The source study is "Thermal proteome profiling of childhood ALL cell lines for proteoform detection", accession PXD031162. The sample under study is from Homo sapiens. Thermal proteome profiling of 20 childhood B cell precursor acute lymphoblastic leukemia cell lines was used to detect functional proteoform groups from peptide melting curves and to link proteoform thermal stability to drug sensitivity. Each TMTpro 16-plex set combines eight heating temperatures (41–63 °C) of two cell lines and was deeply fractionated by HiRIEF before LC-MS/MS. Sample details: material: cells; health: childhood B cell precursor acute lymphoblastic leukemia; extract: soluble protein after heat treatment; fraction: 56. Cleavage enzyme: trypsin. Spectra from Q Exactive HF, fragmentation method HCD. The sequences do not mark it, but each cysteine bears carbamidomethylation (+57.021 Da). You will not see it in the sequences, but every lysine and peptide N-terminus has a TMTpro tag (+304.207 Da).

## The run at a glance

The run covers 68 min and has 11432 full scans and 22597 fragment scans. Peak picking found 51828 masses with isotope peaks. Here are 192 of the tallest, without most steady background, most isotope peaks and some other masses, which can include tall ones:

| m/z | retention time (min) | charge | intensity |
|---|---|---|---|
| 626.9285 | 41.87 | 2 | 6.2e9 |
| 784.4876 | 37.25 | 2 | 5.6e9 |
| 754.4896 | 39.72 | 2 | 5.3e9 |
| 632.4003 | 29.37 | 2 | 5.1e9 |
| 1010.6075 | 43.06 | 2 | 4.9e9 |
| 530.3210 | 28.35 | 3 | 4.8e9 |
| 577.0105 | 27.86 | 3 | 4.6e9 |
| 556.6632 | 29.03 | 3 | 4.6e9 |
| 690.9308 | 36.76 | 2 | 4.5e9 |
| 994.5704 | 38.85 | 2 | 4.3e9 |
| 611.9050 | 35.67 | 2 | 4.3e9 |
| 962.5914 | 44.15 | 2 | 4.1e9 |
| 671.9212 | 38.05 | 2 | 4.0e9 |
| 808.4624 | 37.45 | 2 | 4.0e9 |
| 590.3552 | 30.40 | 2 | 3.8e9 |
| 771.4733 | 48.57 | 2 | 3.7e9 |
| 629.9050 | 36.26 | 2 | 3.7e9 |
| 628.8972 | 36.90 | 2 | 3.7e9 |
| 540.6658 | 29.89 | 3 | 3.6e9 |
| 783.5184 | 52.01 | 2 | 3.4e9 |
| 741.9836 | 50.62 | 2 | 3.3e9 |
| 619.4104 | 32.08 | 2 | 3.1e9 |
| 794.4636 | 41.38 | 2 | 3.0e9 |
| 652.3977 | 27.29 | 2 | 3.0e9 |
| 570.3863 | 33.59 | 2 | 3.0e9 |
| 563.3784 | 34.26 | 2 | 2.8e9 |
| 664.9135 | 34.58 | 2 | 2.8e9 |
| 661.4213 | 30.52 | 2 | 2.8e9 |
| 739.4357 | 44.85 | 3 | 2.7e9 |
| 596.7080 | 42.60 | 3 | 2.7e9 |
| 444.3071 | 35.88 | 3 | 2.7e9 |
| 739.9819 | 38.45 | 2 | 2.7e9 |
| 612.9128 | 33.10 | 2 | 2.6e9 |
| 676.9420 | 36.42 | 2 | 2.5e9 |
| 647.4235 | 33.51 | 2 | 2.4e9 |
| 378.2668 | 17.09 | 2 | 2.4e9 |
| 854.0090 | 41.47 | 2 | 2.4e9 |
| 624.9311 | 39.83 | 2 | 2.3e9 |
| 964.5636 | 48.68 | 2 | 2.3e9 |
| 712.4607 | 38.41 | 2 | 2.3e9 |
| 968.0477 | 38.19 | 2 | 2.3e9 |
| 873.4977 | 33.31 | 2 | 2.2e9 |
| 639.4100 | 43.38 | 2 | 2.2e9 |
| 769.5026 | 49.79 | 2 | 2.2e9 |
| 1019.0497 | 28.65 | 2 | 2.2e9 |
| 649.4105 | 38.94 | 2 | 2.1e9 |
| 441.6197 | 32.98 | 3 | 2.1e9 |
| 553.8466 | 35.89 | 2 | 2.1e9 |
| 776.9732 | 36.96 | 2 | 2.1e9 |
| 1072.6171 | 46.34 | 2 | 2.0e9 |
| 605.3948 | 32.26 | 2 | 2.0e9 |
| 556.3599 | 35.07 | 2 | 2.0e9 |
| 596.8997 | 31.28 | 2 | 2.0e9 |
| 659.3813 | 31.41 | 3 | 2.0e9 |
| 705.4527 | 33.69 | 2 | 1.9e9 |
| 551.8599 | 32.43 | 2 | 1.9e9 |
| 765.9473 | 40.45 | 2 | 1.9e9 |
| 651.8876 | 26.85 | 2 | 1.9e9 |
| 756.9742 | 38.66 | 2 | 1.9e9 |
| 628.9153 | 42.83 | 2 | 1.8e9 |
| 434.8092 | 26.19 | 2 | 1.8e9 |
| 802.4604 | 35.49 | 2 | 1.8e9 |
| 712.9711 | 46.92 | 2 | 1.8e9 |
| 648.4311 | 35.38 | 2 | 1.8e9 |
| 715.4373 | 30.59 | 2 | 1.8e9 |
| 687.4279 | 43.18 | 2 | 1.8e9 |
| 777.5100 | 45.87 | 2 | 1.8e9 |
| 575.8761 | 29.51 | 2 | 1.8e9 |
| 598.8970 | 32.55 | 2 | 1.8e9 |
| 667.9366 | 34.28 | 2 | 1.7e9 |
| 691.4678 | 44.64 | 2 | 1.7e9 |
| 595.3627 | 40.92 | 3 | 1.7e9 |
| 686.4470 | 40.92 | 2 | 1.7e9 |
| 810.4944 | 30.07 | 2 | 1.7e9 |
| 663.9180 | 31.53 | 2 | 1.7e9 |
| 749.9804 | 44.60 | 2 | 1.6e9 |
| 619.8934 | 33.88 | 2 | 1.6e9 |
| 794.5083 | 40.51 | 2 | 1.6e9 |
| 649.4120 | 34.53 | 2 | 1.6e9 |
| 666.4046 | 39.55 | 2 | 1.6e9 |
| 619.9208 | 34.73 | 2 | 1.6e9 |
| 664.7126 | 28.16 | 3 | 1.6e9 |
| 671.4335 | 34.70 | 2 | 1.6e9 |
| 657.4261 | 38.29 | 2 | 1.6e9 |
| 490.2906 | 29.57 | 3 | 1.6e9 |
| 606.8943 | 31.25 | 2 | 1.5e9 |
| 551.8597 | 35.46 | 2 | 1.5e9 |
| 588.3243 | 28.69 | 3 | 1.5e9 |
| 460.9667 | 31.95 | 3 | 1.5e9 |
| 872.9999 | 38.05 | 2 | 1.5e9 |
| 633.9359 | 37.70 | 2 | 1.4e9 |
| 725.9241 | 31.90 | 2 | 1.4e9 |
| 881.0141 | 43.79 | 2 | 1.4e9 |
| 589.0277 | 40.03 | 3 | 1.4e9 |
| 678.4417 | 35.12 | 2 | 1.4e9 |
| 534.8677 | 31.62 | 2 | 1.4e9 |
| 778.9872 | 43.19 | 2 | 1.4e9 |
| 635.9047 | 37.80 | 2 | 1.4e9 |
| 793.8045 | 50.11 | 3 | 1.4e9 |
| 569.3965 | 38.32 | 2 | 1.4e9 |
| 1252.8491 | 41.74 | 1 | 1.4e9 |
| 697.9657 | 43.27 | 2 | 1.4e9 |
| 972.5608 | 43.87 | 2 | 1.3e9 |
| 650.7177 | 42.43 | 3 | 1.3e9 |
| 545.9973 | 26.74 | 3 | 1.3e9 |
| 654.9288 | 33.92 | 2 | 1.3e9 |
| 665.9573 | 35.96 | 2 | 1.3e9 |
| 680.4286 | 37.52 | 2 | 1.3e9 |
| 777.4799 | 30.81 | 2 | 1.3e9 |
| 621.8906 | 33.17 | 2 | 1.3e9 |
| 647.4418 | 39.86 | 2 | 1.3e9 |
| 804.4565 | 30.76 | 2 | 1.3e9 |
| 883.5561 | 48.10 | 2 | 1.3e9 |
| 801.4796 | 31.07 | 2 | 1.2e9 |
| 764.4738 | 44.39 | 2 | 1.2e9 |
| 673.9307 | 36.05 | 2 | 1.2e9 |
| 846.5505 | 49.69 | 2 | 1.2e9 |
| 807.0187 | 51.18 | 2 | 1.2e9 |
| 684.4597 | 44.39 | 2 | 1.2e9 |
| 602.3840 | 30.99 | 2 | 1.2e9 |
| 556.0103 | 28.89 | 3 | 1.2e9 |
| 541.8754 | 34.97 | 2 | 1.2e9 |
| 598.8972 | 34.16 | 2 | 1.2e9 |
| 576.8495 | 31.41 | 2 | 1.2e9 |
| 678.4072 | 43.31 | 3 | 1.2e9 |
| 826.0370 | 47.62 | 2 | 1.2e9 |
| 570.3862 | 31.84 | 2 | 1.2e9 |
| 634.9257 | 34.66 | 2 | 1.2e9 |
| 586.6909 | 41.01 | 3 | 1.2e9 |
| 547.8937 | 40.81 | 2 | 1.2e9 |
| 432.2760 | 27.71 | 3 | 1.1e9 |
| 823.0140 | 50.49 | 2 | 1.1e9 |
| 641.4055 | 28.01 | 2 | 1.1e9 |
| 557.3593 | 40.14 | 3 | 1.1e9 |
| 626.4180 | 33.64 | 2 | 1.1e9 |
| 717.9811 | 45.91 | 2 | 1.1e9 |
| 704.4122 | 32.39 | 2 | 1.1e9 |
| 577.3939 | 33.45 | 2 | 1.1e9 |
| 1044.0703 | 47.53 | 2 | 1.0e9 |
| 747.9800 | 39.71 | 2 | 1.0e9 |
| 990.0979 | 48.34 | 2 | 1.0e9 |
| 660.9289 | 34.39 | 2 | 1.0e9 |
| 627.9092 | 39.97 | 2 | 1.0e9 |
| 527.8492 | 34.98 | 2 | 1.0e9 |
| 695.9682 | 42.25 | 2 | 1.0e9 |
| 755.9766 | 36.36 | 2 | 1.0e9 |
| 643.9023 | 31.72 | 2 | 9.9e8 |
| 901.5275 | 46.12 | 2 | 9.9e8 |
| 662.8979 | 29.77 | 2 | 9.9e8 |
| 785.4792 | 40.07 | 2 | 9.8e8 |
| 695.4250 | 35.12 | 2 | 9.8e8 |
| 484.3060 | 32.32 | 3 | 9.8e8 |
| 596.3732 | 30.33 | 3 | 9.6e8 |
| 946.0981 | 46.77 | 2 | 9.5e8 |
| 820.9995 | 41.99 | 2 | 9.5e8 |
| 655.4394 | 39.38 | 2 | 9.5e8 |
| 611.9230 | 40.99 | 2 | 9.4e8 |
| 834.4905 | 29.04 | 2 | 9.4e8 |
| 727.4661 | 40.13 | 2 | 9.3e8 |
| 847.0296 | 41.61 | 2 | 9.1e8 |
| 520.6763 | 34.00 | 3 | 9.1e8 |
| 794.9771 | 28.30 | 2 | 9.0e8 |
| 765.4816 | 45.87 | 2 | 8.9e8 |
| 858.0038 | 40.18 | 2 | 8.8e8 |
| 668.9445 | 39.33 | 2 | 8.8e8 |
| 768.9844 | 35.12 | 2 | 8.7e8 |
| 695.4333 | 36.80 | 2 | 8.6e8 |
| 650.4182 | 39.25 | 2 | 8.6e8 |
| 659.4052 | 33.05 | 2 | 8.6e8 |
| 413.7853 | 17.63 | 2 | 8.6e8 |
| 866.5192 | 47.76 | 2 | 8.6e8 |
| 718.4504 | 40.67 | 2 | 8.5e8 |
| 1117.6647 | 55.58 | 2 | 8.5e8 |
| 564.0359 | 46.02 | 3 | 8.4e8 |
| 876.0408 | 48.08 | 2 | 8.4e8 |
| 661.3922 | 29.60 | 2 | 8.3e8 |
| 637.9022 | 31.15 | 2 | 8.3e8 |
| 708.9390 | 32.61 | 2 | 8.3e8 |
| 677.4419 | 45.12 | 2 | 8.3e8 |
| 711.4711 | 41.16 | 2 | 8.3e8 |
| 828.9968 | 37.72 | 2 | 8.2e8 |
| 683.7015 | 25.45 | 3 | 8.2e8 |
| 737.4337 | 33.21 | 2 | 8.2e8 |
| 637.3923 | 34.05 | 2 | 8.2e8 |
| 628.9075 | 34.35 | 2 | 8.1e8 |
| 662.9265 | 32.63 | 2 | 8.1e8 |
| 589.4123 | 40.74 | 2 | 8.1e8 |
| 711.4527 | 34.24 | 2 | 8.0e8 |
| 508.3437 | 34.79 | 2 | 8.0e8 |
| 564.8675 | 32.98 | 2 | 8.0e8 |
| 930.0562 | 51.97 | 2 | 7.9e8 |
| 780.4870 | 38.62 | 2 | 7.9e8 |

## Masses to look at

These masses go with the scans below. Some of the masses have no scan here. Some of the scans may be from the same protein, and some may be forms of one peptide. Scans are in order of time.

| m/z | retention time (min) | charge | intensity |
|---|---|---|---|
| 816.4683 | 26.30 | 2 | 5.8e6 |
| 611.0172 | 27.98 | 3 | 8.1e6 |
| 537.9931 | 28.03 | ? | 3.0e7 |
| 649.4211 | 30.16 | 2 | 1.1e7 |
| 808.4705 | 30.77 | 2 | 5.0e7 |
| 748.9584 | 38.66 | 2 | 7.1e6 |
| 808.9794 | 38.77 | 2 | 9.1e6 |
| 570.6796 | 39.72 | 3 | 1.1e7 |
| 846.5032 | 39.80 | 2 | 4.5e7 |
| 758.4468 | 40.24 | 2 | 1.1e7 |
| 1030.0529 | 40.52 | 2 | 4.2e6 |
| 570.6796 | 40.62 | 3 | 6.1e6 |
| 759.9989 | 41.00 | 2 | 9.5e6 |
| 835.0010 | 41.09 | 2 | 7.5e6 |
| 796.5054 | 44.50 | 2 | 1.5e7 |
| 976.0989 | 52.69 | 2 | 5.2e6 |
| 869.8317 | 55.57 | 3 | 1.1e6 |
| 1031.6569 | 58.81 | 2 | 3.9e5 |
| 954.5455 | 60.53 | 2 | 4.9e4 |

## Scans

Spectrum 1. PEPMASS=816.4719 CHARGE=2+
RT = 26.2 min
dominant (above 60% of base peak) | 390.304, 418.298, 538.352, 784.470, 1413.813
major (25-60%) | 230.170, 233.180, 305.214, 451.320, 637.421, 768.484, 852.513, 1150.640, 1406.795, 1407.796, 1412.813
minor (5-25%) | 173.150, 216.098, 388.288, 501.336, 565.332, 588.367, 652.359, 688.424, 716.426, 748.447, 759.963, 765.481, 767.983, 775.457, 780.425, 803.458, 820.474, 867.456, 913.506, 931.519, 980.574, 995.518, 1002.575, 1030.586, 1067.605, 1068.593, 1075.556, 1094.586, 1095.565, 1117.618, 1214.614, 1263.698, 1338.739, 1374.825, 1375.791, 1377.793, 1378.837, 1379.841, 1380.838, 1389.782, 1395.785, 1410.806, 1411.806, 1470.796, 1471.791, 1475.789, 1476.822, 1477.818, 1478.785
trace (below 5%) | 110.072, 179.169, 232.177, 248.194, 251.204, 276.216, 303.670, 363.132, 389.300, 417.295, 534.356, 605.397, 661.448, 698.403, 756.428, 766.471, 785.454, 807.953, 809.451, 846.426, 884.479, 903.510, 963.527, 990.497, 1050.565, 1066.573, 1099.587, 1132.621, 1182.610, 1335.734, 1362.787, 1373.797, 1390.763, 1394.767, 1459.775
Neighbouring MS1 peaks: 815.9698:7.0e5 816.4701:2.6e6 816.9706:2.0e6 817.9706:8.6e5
Peptide call: IM[+15.9949]SQSQVSK
How sure: high, 99%
Close rivals: none in contention
Marked peaks:
- tag ion, 305.214
- int M[+15.9949]SQ, 363.132
- a1, 390.304
- b1, 418.298
- y1, 451.320
- b2-CH4SO, 501.336
- y2, 538.352
- b2, 565.332
- b3-CH4SO, 588.367
- y3, 637.421
- b3, 652.359
- b4-CH4SO, 716.426
- y4-NH3, 748.447
- y4, 765.481
- b4, 780.425
- prec-CH4SO^2+, 784.470
- b5-CH4SO, 803.458
- prec-NH3^2+, 807.953
- y5, 852.513
- b5, 867.456
- b6-CH4SO, 931.519
- y6, 980.574
- b6, 995.518
- b7-CH4SO, 1030.586
- y7, 1067.605
- b7, 1094.586
- b8-CH4SO, 1117.618
- y8-CH4SO, 1150.640

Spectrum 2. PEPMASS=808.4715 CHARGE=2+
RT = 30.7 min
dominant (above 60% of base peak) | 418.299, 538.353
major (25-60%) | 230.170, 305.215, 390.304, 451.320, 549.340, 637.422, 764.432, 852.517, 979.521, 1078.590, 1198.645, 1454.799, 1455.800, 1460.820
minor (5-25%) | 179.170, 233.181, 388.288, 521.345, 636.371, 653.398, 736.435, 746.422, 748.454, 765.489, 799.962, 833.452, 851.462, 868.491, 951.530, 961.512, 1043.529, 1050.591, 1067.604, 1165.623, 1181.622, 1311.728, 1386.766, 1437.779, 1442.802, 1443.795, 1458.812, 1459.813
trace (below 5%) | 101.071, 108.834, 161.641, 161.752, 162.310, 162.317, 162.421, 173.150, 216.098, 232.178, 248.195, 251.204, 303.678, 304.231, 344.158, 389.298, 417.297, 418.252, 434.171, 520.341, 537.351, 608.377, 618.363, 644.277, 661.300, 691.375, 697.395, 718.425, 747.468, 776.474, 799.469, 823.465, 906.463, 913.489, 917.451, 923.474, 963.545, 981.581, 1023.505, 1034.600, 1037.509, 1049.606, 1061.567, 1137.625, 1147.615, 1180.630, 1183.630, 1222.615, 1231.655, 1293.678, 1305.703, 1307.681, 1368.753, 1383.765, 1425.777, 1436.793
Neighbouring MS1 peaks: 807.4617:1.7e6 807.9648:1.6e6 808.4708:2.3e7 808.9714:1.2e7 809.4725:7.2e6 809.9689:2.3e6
Against scan 1, the neutral mass is about 16.00 Da lighter. The peaks in common include that scan's b1, y1, y2, y3, y5 and y7. Shifted by that mass: that scan's b2 to 549.340, b3 to 636.371, b4 to 764.432, b5 to 851.462, b6 to 979.521.
Peptide call: IMSQSQVSK
How sure: high, 99%
Close rivals: none in contention
Marked peaks:
- imm(Q), 101.071
- int SQ, 216.098
- tag ion, 305.215
- int QSQ, 344.158
- a1, 390.304
- b1, 418.299
- int MSQS, 434.171
- y1, 451.320
- y2-H2O, 520.341
- a2, 521.345
- y2, 538.353
- b2, 549.340
- a3, 608.377
- b3-H2O, 618.363
- b3, 636.371
- y3, 637.422
- a4, 736.435
- b4-H2O, 746.422
- y4-H2O, 747.468
- y4-NH3, 748.454
- b4, 764.432
- prec-H2O^2+, 799.469
- prec-NH3^2+, 799.962
- a5, 823.465
- b5-H2O, 833.452
- b5, 851.462
- y5, 852.517
- a6, 951.530
- b6-H2O, 961.512
- y6-NH3, 963.545
- b6, 979.521
- a7, 1050.591
- b7-NH3, 1061.567
- y7, 1067.604
- b7, 1078.590
- a8, 1137.625
- b8-H2O, 1147.615
- b8, 1165.623
- y8-H2O, 1180.630
- y8-NH3, 1181.622
- y8, 1198.645

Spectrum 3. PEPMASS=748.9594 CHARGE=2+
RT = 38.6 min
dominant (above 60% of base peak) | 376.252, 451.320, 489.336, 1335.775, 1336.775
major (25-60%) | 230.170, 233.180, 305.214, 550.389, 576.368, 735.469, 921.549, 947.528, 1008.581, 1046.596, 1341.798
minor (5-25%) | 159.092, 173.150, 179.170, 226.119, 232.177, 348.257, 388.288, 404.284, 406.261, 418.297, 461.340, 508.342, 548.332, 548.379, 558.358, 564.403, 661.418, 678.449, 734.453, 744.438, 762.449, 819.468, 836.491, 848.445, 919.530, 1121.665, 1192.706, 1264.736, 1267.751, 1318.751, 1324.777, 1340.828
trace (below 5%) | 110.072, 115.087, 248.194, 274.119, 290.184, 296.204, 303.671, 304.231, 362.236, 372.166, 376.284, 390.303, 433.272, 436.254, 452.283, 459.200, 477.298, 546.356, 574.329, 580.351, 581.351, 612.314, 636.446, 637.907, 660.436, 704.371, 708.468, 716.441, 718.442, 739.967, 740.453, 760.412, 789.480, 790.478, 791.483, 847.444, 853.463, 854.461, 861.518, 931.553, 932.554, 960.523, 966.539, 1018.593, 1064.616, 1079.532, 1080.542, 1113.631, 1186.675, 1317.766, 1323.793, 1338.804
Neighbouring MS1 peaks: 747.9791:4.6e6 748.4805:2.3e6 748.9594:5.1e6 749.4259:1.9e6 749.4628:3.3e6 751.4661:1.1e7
Peptide call: AISWGQVK
How sure: high, 99%
Close rivals: none in contention
Marked peaks:
- imm(W), 159.092
- int SW, 274.119
- tag ion, 305.214
- a1, 348.257
- int WGQ, 372.166
- b1, 376.252
- y1, 451.320
- int SWGQ, 459.200
- a2, 461.340
- b2, 489.336
- a3, 548.379
- y2, 550.389
- b3-H2O, 558.358
- b3, 576.368
- y3-H2O, 660.436
- y3-NH3, 661.418
- y3, 678.449
- y4-NH3, 718.442
- a4, 734.453
- y4, 735.469
- b4-H2O, 744.438
- b4, 762.449
- b5, 819.468
- a6, 919.530
- y5, 921.549
- b6, 947.528
- y6, 1008.581
- b7, 1046.596
- y7, 1121.665

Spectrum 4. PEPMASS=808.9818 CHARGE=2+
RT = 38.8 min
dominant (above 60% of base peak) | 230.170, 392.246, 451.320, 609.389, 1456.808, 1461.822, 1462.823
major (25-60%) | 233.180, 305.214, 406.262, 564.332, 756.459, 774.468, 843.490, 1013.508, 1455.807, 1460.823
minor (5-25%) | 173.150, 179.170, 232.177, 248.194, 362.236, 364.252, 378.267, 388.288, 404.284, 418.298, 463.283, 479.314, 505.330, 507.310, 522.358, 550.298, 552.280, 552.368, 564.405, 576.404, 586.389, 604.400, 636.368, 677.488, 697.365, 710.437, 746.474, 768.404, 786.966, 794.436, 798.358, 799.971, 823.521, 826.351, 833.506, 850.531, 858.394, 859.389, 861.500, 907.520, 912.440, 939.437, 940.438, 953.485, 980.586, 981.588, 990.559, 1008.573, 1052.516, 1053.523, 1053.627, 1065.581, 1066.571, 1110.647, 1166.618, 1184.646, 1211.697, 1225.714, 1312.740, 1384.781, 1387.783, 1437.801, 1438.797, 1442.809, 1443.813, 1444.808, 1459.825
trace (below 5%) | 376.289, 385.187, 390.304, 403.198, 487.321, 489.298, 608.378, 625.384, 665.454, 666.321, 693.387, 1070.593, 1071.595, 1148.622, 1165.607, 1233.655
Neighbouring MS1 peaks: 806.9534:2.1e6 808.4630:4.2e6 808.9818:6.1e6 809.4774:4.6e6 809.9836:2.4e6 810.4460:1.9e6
Peptide call: SPFGTITSAK
How sure: high, 99%
Close rivals: none in contention
Marked peaks:
- tag ion, 305.214
- a1, 364.252
- b1, 392.246
- int PFGT, 403.198
- y1, 451.320
- b2, 489.298
- y2-NH3, 505.330
- y2, 522.358
- a3, 608.378
- y3, 609.389
- b3, 636.368
- b4, 693.387
- y4, 710.437
- b5, 794.436
- prec-H2O^2+, 799.971
- y5, 823.521
- b6, 907.520
- y7, 981.588
- b7-H2O, 990.559
- b7, 1008.573
- y8-H2O, 1110.647
- b9-H2O, 1148.622
- y9, 1225.714
Looks chimeric with: TTGPLSFGTK/2 at m/z 808.98, with b2 507.310, y2 552.368, b3 564.332, y4 756.459, b5 774.468, y5 843.490, b6 861.500, y7 1053.627, y9 1211.697

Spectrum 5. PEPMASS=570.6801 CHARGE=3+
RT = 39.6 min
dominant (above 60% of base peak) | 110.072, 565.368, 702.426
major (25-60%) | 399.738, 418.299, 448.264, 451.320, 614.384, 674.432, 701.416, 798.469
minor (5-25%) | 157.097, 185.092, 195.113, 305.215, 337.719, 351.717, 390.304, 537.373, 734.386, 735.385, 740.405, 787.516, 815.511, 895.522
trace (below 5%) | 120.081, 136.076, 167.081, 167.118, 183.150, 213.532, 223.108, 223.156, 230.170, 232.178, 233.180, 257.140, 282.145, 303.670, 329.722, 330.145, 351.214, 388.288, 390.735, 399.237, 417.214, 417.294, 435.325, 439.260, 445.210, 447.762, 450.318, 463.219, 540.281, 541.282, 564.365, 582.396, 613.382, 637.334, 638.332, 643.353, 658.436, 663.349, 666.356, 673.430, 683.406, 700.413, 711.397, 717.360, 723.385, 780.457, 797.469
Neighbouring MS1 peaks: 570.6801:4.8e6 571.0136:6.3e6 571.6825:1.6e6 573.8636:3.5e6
Peptide call: LFHIPPSYK
How sure: high, 99%
Close rivals: none in contention
Marked peaks:
- imm(H), 110.072
- imm(F), 120.081
- imm(Y), 136.076
- int PS-CO, 157.097
- int PS-H2O, 167.081
- int PP-CO, 167.118
- int PS, 185.092
- int PP, 195.113
- int PPS, 282.145
- tag ion, 305.215
- y3^2+, 351.214
- b3^2+, 351.717
- a1, 390.304
- y4-H2O^2+, 390.735
- y4^2+, 399.738
- b1, 418.299
- y5-H2O^2+, 439.260
- int PPSY, 445.210
- y5^2+, 448.264
- y1, 451.320
- a2, 537.373
- b2, 565.368
- y2, 614.384
- a3, 674.432
- y3-H2O, 683.406
- y3, 701.416
- b3, 702.426
- y4-H2O, 780.457
- a4, 787.516
- y4, 798.469
- b4, 815.511
- y5, 895.522

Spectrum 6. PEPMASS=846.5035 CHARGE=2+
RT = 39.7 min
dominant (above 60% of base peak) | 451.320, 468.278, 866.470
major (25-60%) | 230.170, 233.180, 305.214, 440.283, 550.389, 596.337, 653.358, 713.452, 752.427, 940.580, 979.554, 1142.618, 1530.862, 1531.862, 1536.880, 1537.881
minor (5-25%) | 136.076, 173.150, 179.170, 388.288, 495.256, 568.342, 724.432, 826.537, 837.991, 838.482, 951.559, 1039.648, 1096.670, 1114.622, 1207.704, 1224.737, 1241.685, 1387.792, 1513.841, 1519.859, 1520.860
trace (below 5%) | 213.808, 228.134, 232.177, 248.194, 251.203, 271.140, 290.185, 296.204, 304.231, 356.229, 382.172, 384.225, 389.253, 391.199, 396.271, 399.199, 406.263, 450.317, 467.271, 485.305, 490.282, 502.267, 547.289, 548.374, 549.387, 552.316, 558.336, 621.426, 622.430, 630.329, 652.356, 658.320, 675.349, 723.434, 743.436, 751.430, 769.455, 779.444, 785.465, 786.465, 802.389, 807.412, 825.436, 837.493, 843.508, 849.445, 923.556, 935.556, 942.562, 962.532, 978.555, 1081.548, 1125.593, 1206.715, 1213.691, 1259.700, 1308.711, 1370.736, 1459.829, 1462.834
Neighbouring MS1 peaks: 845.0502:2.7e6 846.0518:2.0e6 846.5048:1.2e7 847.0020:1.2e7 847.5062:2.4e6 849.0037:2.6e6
Peptide call: YQGVNLYVK
How sure: high, 99%
Close rivals: none in contention
Marked peaks:
- imm(Y), 136.076
- int NL, 228.134
- int GVN, 271.140
- tag ion, 305.214
- int GVNL, 384.225
- int NLY, 391.199
- int QGVN, 399.199
- a1, 440.283
- y1, 451.320
- b1, 468.278
- y2, 550.389
- a2, 568.342
- b2, 596.337
- b3, 653.358
- y3, 713.452
- a4, 724.432
- b4, 752.427
- y4, 826.537
- prec-H2O^2+, 837.493
- prec-NH3^2+, 837.991
- b5-NH3, 849.445
- b5, 866.470
- y5-NH3, 923.556
- y5, 940.580
- a6, 951.559
- b6-NH3, 962.532
- b6, 979.554
- y6, 1039.648
- y7, 1096.670
- a7, 1114.622
- b7-NH3, 1125.593
- b7, 1142.618
- y8-NH3, 1207.704
- a8, 1213.691
- y8, 1224.737
- b8, 1241.685

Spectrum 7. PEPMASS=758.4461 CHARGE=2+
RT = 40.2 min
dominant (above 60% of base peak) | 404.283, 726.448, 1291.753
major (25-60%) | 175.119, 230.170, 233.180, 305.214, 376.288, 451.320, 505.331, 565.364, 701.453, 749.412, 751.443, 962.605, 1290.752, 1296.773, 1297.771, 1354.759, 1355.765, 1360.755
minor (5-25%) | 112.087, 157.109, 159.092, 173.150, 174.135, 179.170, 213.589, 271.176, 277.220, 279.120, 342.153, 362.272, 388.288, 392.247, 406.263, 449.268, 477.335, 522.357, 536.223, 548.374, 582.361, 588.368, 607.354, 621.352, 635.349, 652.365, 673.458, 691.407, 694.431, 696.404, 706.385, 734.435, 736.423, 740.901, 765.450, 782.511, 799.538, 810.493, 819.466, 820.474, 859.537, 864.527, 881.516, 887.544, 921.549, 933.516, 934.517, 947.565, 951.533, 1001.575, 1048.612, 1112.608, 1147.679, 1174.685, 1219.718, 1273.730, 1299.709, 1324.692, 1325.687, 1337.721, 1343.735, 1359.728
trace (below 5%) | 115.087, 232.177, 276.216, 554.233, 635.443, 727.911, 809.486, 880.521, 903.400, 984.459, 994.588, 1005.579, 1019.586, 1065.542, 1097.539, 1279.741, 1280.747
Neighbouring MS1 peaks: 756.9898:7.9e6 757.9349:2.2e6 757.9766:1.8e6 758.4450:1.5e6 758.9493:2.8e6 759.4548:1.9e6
Peptide call: VTM[+15.9949]LWNK
How sure: high, 98%
Close rivals: none in contention
Marked peaks:
- imm(W), 159.092
- tag ion, 305.214
- a1, 376.288
- b1, 404.283
- y1, 451.320
- a2, 477.335
- b2, 505.331
- y2, 565.364
- b3-CH4SO, 588.368
- b3, 652.365
- b4-CH4SO, 701.453
- prec-CH4SO^2+, 726.448
- y3, 751.443
- b4, 765.450
- y4, 864.527
- b5-H2O, 933.516
- y5-CH4SO, 947.565
- b5, 951.533
- b6-CH4SO, 1001.575
- y6-CH4SO, 1048.612
- y6, 1112.608
Looks chimeric with: TSQIFLAK/2 at m/z 758.47, with y2 522.357, b3 621.352, y3 635.443, b4 734.435, y4 782.511, b6 994.588

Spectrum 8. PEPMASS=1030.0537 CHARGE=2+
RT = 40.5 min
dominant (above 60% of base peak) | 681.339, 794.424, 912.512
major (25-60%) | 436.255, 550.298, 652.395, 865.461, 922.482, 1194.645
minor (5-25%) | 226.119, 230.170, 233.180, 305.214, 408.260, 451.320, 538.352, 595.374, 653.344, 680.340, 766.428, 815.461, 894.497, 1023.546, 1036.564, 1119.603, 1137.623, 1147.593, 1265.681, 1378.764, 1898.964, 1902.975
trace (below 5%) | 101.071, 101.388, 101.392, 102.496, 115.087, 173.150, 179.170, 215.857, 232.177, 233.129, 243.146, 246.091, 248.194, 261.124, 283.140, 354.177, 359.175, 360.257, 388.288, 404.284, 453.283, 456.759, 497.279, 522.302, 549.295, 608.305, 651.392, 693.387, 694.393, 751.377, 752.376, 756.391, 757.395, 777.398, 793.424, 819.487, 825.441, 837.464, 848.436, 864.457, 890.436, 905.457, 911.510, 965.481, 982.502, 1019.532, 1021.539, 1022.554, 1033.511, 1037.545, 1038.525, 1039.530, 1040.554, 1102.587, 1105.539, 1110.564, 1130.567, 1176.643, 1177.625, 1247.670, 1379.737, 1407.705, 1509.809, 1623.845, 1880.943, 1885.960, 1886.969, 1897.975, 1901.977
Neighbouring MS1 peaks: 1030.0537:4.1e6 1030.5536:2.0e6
Peptide call: MNMLAGPQPYGGSK
How sure: high, 99%
Close rivals: none in contention
Marked peaks:
- imm(Q), 101.071
- int PQ, 226.119
- int PY-CO, 233.129
- int NM, 246.091
- int PY, 261.124
- int GPQ, 283.140
- tag ion, 305.214
- int AGPQ, 354.177
- int NML, 359.175
- a1, 408.260
- b1, 436.255
- y1, 451.320
- a2, 522.302
- y2, 538.352
- b2, 550.298
- y3, 595.374
- y4, 652.395
- a3, 653.344
- b3, 681.339
- a4, 766.428
- b4-NH3, 777.398
- b4, 794.424
- y5, 815.461
- a5, 837.464
- b5-NH3, 848.436
- b5, 865.461
- y6-H2O, 894.497
- b6-NH3, 905.457
- y6, 912.512
- b6, 922.482
- b7, 1019.532
- prec-NH3^2+, 1021.539
- y7-H2O, 1022.554
- y7-NH3, 1023.546
- y8-H2O, 1119.603
- b8-NH3, 1130.567
- y8, 1137.623
- b8, 1147.593
- y9-H2O, 1176.643
- y9-NH3, 1177.625
- y9, 1194.645
- y10-H2O, 1247.670
- y10, 1265.681
- y11, 1378.764
- b10, 1407.705
- y12, 1509.809
- y13, 1623.845

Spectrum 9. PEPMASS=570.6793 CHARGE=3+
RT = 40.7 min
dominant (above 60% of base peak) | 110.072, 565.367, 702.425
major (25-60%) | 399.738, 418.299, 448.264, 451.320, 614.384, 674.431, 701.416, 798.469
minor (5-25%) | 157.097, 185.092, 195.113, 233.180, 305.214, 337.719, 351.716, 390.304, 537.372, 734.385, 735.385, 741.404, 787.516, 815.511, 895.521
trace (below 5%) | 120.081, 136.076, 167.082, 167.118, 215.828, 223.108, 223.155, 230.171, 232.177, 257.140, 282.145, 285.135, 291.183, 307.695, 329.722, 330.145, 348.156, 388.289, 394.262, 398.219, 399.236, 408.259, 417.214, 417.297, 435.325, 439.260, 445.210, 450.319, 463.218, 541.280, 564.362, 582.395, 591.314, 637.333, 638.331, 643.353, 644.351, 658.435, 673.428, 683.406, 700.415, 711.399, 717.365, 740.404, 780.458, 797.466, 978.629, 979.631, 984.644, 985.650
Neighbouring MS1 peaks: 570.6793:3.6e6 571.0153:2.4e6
The same precursor as scan 5. Recurring here: that scan's b4, y1, y2, y3, y4, y4^2+, y5 and y5^2+.
Peptide call: LFHIPPSYK
How sure: high, 99%
Close rivals: none in contention
Marked peaks:
- imm(H), 110.072
- imm(F), 120.081
- imm(Y), 136.076
- int PS-CO, 157.097
- int PS-H2O, 167.082
- int PP-CO, 167.118
- int PS, 185.092
- int PP, 195.113
- int FH-CO, 257.140
- int PPS, 282.145
- int FH, 285.135
- tag ion, 305.214
- y2^2+, 307.695
- int PSY-H2O, 330.145
- int PSY, 348.156
- b3^2+, 351.716
- a1, 390.304
- int FHI, 398.219
- y4^2+, 399.738
- b4^2+, 408.259
- b1, 418.299
- y5-H2O^2+, 439.260
- int PPSY, 445.210
- y5^2+, 448.264
- y1, 451.320
- a2, 537.372
- b2, 565.367
- y2, 614.384
- a3, 674.431
- y3-H2O, 683.406
- y3, 701.416
- b3, 702.425
- y4-H2O, 780.458
- a4, 787.516
- y4, 798.469
- b4, 815.511
- y5, 895.521

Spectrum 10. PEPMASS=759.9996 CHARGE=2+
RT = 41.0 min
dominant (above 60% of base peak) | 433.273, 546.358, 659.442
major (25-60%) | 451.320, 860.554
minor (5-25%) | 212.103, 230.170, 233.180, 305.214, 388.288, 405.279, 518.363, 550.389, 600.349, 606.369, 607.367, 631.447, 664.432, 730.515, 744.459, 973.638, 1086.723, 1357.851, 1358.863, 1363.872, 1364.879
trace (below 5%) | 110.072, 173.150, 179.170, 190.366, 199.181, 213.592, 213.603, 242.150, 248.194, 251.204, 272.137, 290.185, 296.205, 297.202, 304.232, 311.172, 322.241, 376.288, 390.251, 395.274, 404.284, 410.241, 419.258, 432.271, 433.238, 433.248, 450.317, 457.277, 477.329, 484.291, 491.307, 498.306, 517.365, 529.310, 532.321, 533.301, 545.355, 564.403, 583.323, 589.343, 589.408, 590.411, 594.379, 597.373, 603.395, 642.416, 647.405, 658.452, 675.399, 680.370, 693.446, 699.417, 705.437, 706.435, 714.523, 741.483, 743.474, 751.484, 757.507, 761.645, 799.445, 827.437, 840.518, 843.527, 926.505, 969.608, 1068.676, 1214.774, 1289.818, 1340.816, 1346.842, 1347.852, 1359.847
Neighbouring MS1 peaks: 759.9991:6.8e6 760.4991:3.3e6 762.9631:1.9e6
Peptide call: QLIVPNVK
How sure: high, 98%
Close rivals: none in contention
Marked peaks:
- int PN, 212.103
- tag ion, 305.214
- int VPN, 311.172
- a1, 405.279
- int VPNV, 410.241
- b1, 433.273
- y1, 451.320
- a2, 518.363
- b2, 546.358
- y2, 550.389
- a3, 631.447
- b3-NH3, 642.416
- y3-NH3, 647.405
- b3, 659.442
- y3, 664.432
- b4-NH3, 741.483
- y4-H2O, 743.474
- y4-NH3, 744.459
- prec-NH3^2+, 751.484
- y5-NH3, 843.527
- y5, 860.554
- b6, 969.608
- y6, 973.638
- b7, 1068.676
- y7, 1086.723

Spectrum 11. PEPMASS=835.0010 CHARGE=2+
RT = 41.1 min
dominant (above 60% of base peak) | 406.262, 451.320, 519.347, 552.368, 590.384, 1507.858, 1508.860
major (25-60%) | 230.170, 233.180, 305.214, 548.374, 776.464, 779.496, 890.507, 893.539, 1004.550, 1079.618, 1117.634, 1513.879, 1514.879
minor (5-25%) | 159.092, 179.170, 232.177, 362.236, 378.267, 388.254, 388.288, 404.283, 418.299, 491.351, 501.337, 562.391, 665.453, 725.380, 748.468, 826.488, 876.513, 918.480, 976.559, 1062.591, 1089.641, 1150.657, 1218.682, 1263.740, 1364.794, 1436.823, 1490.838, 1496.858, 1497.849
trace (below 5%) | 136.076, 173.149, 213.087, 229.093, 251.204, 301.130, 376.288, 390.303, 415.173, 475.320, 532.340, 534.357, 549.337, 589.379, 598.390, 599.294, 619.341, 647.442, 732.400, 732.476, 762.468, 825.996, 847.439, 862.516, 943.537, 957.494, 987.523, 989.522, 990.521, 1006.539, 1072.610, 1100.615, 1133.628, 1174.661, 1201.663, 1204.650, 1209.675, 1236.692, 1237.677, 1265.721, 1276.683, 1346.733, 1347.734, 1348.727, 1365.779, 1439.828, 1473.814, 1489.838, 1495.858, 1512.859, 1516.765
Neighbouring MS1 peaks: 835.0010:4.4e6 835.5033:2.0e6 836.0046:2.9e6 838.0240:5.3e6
Peptide call: TLAWNNITK
How sure: high, 99%
Close rivals: none in contention
Marked peaks:
- imm(W), 159.092
- int NN, 229.093
- int WN, 301.130
- tag ion, 305.214
- a1, 378.267
- b1, 406.262
- int WNN, 415.173
- y1, 451.320
- a2, 491.351
- b2-H2O, 501.337
- b2, 519.347
- y2-H2O, 534.357
- y2, 552.368
- a3, 562.391
- b3, 590.384
- y3-H2O, 647.442
- y3, 665.453
- a4, 748.468
- y4-NH3, 762.468
- b4, 776.464
- y4, 779.496
- prec-H2O^2+, 825.996
- prec-NH3^2+, 826.488
- a5, 862.516
- y5-NH3, 876.513
- b5, 890.507
- y5, 893.539
- a6, 976.559
- b6-NH3, 987.523
- b6, 1004.550
- y6-NH3, 1062.591
- y6, 1079.618
- a7, 1089.641
- b7-NH3, 1100.615
- b7, 1117.634
- y7-NH3, 1133.628
- y7, 1150.657
- b8-NH3, 1201.663
- b8, 1218.682
- y8, 1263.740

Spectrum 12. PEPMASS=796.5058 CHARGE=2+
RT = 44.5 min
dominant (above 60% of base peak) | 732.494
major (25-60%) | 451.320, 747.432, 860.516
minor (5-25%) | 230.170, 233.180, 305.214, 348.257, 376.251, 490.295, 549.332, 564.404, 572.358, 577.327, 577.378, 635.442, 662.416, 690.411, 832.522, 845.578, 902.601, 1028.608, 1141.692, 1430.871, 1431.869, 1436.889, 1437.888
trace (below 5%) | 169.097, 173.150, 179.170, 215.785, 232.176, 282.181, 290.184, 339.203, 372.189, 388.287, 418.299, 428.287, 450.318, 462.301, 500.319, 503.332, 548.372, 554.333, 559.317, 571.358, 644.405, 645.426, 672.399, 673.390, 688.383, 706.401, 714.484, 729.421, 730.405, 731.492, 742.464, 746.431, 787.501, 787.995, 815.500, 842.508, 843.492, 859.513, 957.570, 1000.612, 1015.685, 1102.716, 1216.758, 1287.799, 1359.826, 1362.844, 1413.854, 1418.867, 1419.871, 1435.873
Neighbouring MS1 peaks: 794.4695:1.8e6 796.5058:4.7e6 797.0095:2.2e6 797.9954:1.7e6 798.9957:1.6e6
Peptide call: ANSLGLPALK
How sure: high, 99%
Close rivals: none in contention
Marked peaks:
- int PA, 169.097
- int LPA, 282.181
- tag ion, 305.214
- int GLPA, 339.203
- a1, 348.257
- int NSLG, 372.189
- b1, 376.251
- y1, 451.320
- a2, 462.301
- b2, 490.295
- a3, 549.332
- b3-H2O, 559.317
- y2, 564.404
- b3, 577.327
- y3, 635.442
- a4, 662.416
- b4-H2O, 672.399
- b4-NH3, 673.390
- b4, 690.411
- y4-H2O, 714.484
- b5-H2O, 729.421
- b5-NH3, 730.405
- y4, 732.494
- b5, 747.432
- prec-H2O^2+, 787.501
- prec-NH3^2+, 787.995
- a6, 832.522
- b6-H2O, 842.508
- b6-NH3, 843.492
- y5, 845.578
- b6, 860.516
- y6, 902.601
- b7, 957.570
- a8, 1000.612
- y7, 1015.685
- b8, 1028.608
- y8, 1102.716
- b9, 1141.692
- y9, 1216.758

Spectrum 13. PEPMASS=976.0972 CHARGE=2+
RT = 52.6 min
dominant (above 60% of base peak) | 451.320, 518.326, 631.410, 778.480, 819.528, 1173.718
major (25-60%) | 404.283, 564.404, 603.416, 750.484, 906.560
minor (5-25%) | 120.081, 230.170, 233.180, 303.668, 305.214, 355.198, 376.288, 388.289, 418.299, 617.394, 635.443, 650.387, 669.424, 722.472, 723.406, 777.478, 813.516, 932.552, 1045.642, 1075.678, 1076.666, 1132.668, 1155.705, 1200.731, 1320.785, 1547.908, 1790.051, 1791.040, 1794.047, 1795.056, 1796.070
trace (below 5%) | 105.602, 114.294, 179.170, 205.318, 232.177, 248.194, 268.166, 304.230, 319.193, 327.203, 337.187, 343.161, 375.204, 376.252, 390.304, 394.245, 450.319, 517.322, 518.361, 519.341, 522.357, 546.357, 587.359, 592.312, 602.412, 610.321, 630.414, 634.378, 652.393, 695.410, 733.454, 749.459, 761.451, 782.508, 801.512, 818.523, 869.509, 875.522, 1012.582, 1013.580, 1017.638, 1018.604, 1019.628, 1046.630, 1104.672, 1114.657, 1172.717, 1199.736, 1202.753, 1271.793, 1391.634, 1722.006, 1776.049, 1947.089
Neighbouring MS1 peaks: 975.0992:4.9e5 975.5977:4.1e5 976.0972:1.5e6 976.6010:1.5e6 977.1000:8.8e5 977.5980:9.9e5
Peptide call: VNLFPGLSPSALK
How sure: high, 99%
Close rivals: none in contention
Marked peaks:
- imm(F), 120.081
- int PGL, 268.166
- tag ion, 305.214
- int SPSA, 343.161
- int PGLS, 355.198
- int NLF, 375.204
- a1, 376.288
- b1, 404.283
- y1, 451.320
- b2, 518.326
- y2, 564.404
- y9^2+, 587.359
- a3, 603.416
- b3, 631.410
- y3, 635.443
- y4, 722.472
- a4, 750.484
- b4-NH3, 761.451
- b4, 778.480
- y5-H2O, 801.512
- y5, 819.528
- y6, 906.560
- b6, 932.552
- a7, 1017.638
- b7, 1045.642
- y8, 1076.666
- a8, 1104.672
- b8-H2O, 1114.657
- b8, 1132.668
- y9-H2O, 1155.705
- y9, 1173.718
- y10, 1320.785
- y12, 1547.908

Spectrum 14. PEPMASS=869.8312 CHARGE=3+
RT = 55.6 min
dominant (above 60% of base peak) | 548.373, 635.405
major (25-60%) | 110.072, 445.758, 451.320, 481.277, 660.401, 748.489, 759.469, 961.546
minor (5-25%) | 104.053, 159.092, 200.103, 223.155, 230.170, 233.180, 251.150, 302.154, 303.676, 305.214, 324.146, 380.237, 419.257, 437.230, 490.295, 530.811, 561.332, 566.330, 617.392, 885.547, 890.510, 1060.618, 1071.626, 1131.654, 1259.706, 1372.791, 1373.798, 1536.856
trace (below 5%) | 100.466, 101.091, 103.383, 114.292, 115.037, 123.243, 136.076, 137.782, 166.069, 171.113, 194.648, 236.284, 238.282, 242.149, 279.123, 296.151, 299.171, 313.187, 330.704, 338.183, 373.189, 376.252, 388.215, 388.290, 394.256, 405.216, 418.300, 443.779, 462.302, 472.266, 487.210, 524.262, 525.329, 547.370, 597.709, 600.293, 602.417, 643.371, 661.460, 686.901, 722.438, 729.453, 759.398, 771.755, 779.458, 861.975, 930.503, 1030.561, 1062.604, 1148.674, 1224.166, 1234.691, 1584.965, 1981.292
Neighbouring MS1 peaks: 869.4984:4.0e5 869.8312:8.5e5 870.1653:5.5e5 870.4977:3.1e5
Peptide call: NAAVVMAVAQLYWHISPK at M+1
How sure: high, 99%
Close rivals: none in contention
Marked peaks:
- imm(M), 104.053
- imm(H), 110.072
- imm(Y), 136.076
- imm(W), 159.092
- int AV, 171.113
- int AQ, 200.103
- int HI-CO, 223.155
- int QL, 242.149
- int HI, 251.150
- int WH-CO, 296.151
- int VAQ, 299.171
- int VMA, 302.154
- tag ion, 305.214
- int AQL, 313.187
- int WH, 324.146
- int HIS, 338.183
- int MAVA, 373.189
- int QLY, 405.216
- b1, 419.257
- int WHI, 437.230
- y1, 451.320
- a2, 462.302
- int YWH, 487.210
- b2, 490.295
- int WHIS, 524.262
- y2, 548.373
- b3, 561.332
- int LYWH, 600.293
- y3-H2O, 617.392
- y3, 635.405
- b4-NH3, 643.371
- b4, 660.401
- y4, 748.489
- b5, 759.469
- y5, 885.547
- b6, 890.510
- b7, 961.546
- b8, 1060.618
- y6, 1071.626
- b9, 1131.654
- y7, 1234.691
- b10, 1259.706
- b11, 1372.791
- b11 iso1, 1373.798

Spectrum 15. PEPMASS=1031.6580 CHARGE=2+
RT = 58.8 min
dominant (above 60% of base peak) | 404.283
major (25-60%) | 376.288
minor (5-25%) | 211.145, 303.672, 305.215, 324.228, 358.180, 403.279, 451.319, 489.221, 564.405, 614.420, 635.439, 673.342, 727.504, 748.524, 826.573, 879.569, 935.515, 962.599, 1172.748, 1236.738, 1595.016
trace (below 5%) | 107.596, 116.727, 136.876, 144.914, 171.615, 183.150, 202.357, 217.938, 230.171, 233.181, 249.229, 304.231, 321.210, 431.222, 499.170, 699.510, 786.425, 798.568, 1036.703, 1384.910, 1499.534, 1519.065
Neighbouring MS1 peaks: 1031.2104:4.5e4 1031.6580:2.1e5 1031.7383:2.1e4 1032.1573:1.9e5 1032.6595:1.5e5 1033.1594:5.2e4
Peptide call: VPIIVPIM[+15.9949]MLAIK
How sure: fairly high, 95%
Close rivals: none in contention
Marked peaks:
- int PI-CO, 183.150
- int PI, 211.145
- tag ion, 305.215
- int PII, 324.228
- int PIM[+15.9949], 358.180
- a1, 376.288
- b1, 404.283
- y1, 451.319
- int PIM[+15.9949]M, 489.221
- y2, 564.405
- b3, 614.420
- y3, 635.439
- int PIM[+15.9949]MLA, 673.342
- a4, 699.510
- b4, 727.504
- y4, 748.524
- b5, 826.573
- y5, 879.569
- y6-CH4SO, 962.599
- b7, 1036.703
- y8, 1236.738

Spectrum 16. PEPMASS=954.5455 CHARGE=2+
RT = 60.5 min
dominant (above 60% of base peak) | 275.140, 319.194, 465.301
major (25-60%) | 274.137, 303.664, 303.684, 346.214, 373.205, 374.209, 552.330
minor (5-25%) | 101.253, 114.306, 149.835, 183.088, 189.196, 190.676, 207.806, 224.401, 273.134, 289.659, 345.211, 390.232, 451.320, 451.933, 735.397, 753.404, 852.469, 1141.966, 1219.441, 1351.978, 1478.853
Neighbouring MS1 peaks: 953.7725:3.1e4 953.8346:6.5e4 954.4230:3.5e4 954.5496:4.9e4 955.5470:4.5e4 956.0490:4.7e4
Peptide call: unidentified

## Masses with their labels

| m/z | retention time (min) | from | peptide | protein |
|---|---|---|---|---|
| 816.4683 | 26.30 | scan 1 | IM[+15.9949]SQSQVSK | MRE11 |
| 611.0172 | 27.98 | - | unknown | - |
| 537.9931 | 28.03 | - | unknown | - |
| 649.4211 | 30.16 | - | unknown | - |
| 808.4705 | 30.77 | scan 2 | IMSQSQVSK | MRE11 |
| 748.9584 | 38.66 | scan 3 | AISWGQVK | AHCTF1 |
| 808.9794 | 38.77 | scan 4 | SPFGTITSAK | PABPC1 (or a close relative) |
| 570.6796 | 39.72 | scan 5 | LFHIPPSYK | API5 |
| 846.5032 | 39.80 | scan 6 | YQGVNLYVK | PABPC1 (or a close relative) |
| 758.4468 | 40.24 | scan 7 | VTM[+15.9949]LWNK | EIF2A |
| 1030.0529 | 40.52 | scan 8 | MNMLAGPQPYGGSK | TNKS1BP1 |
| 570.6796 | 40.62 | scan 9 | LFHIPPSYK | API5 |
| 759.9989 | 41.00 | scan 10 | QLIVPNVK | AP3B1 |
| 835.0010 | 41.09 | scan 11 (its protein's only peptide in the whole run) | TLAWNNITK | NSMAF (rests on one peptide) |
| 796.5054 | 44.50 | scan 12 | ANSLGLPALK | ARL1 |
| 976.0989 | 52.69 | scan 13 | VNLFPGLSPSALK | TNKS1BP1 |
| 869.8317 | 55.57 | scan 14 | NAAVVMAVAQLYWHISPK at M+1 | AP3B1 |
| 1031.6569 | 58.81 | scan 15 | VPIIVPIM[+15.9949]MLAIK | AP3B1 (or a close relative) |
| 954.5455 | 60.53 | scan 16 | unknown | - |

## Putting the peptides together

- Scans 4 and 6: 2 peptides of Polyadenylate-binding protein 1 (PABPC1, P11940). These scans cover residues 291-299 and 315-324 of its 636 residues. Each could also come from a close relative.
- Scans 8 and 13: 2 peptides of 182 kDa tankyrase-1-binding protein (TNKS1BP1, Q9C0C2). These scans cover residues 81-94 and 1645-1657 of its 1729 residues.
- Scans 10, 14 and 15: 3 peptides of AP-3 complex subunit beta-1 (AP3B1, O00203). These scans cover residues 144-156, 312-329 and 579-586 of its 1094 residues. 1 of the peptides could also come from a close relative.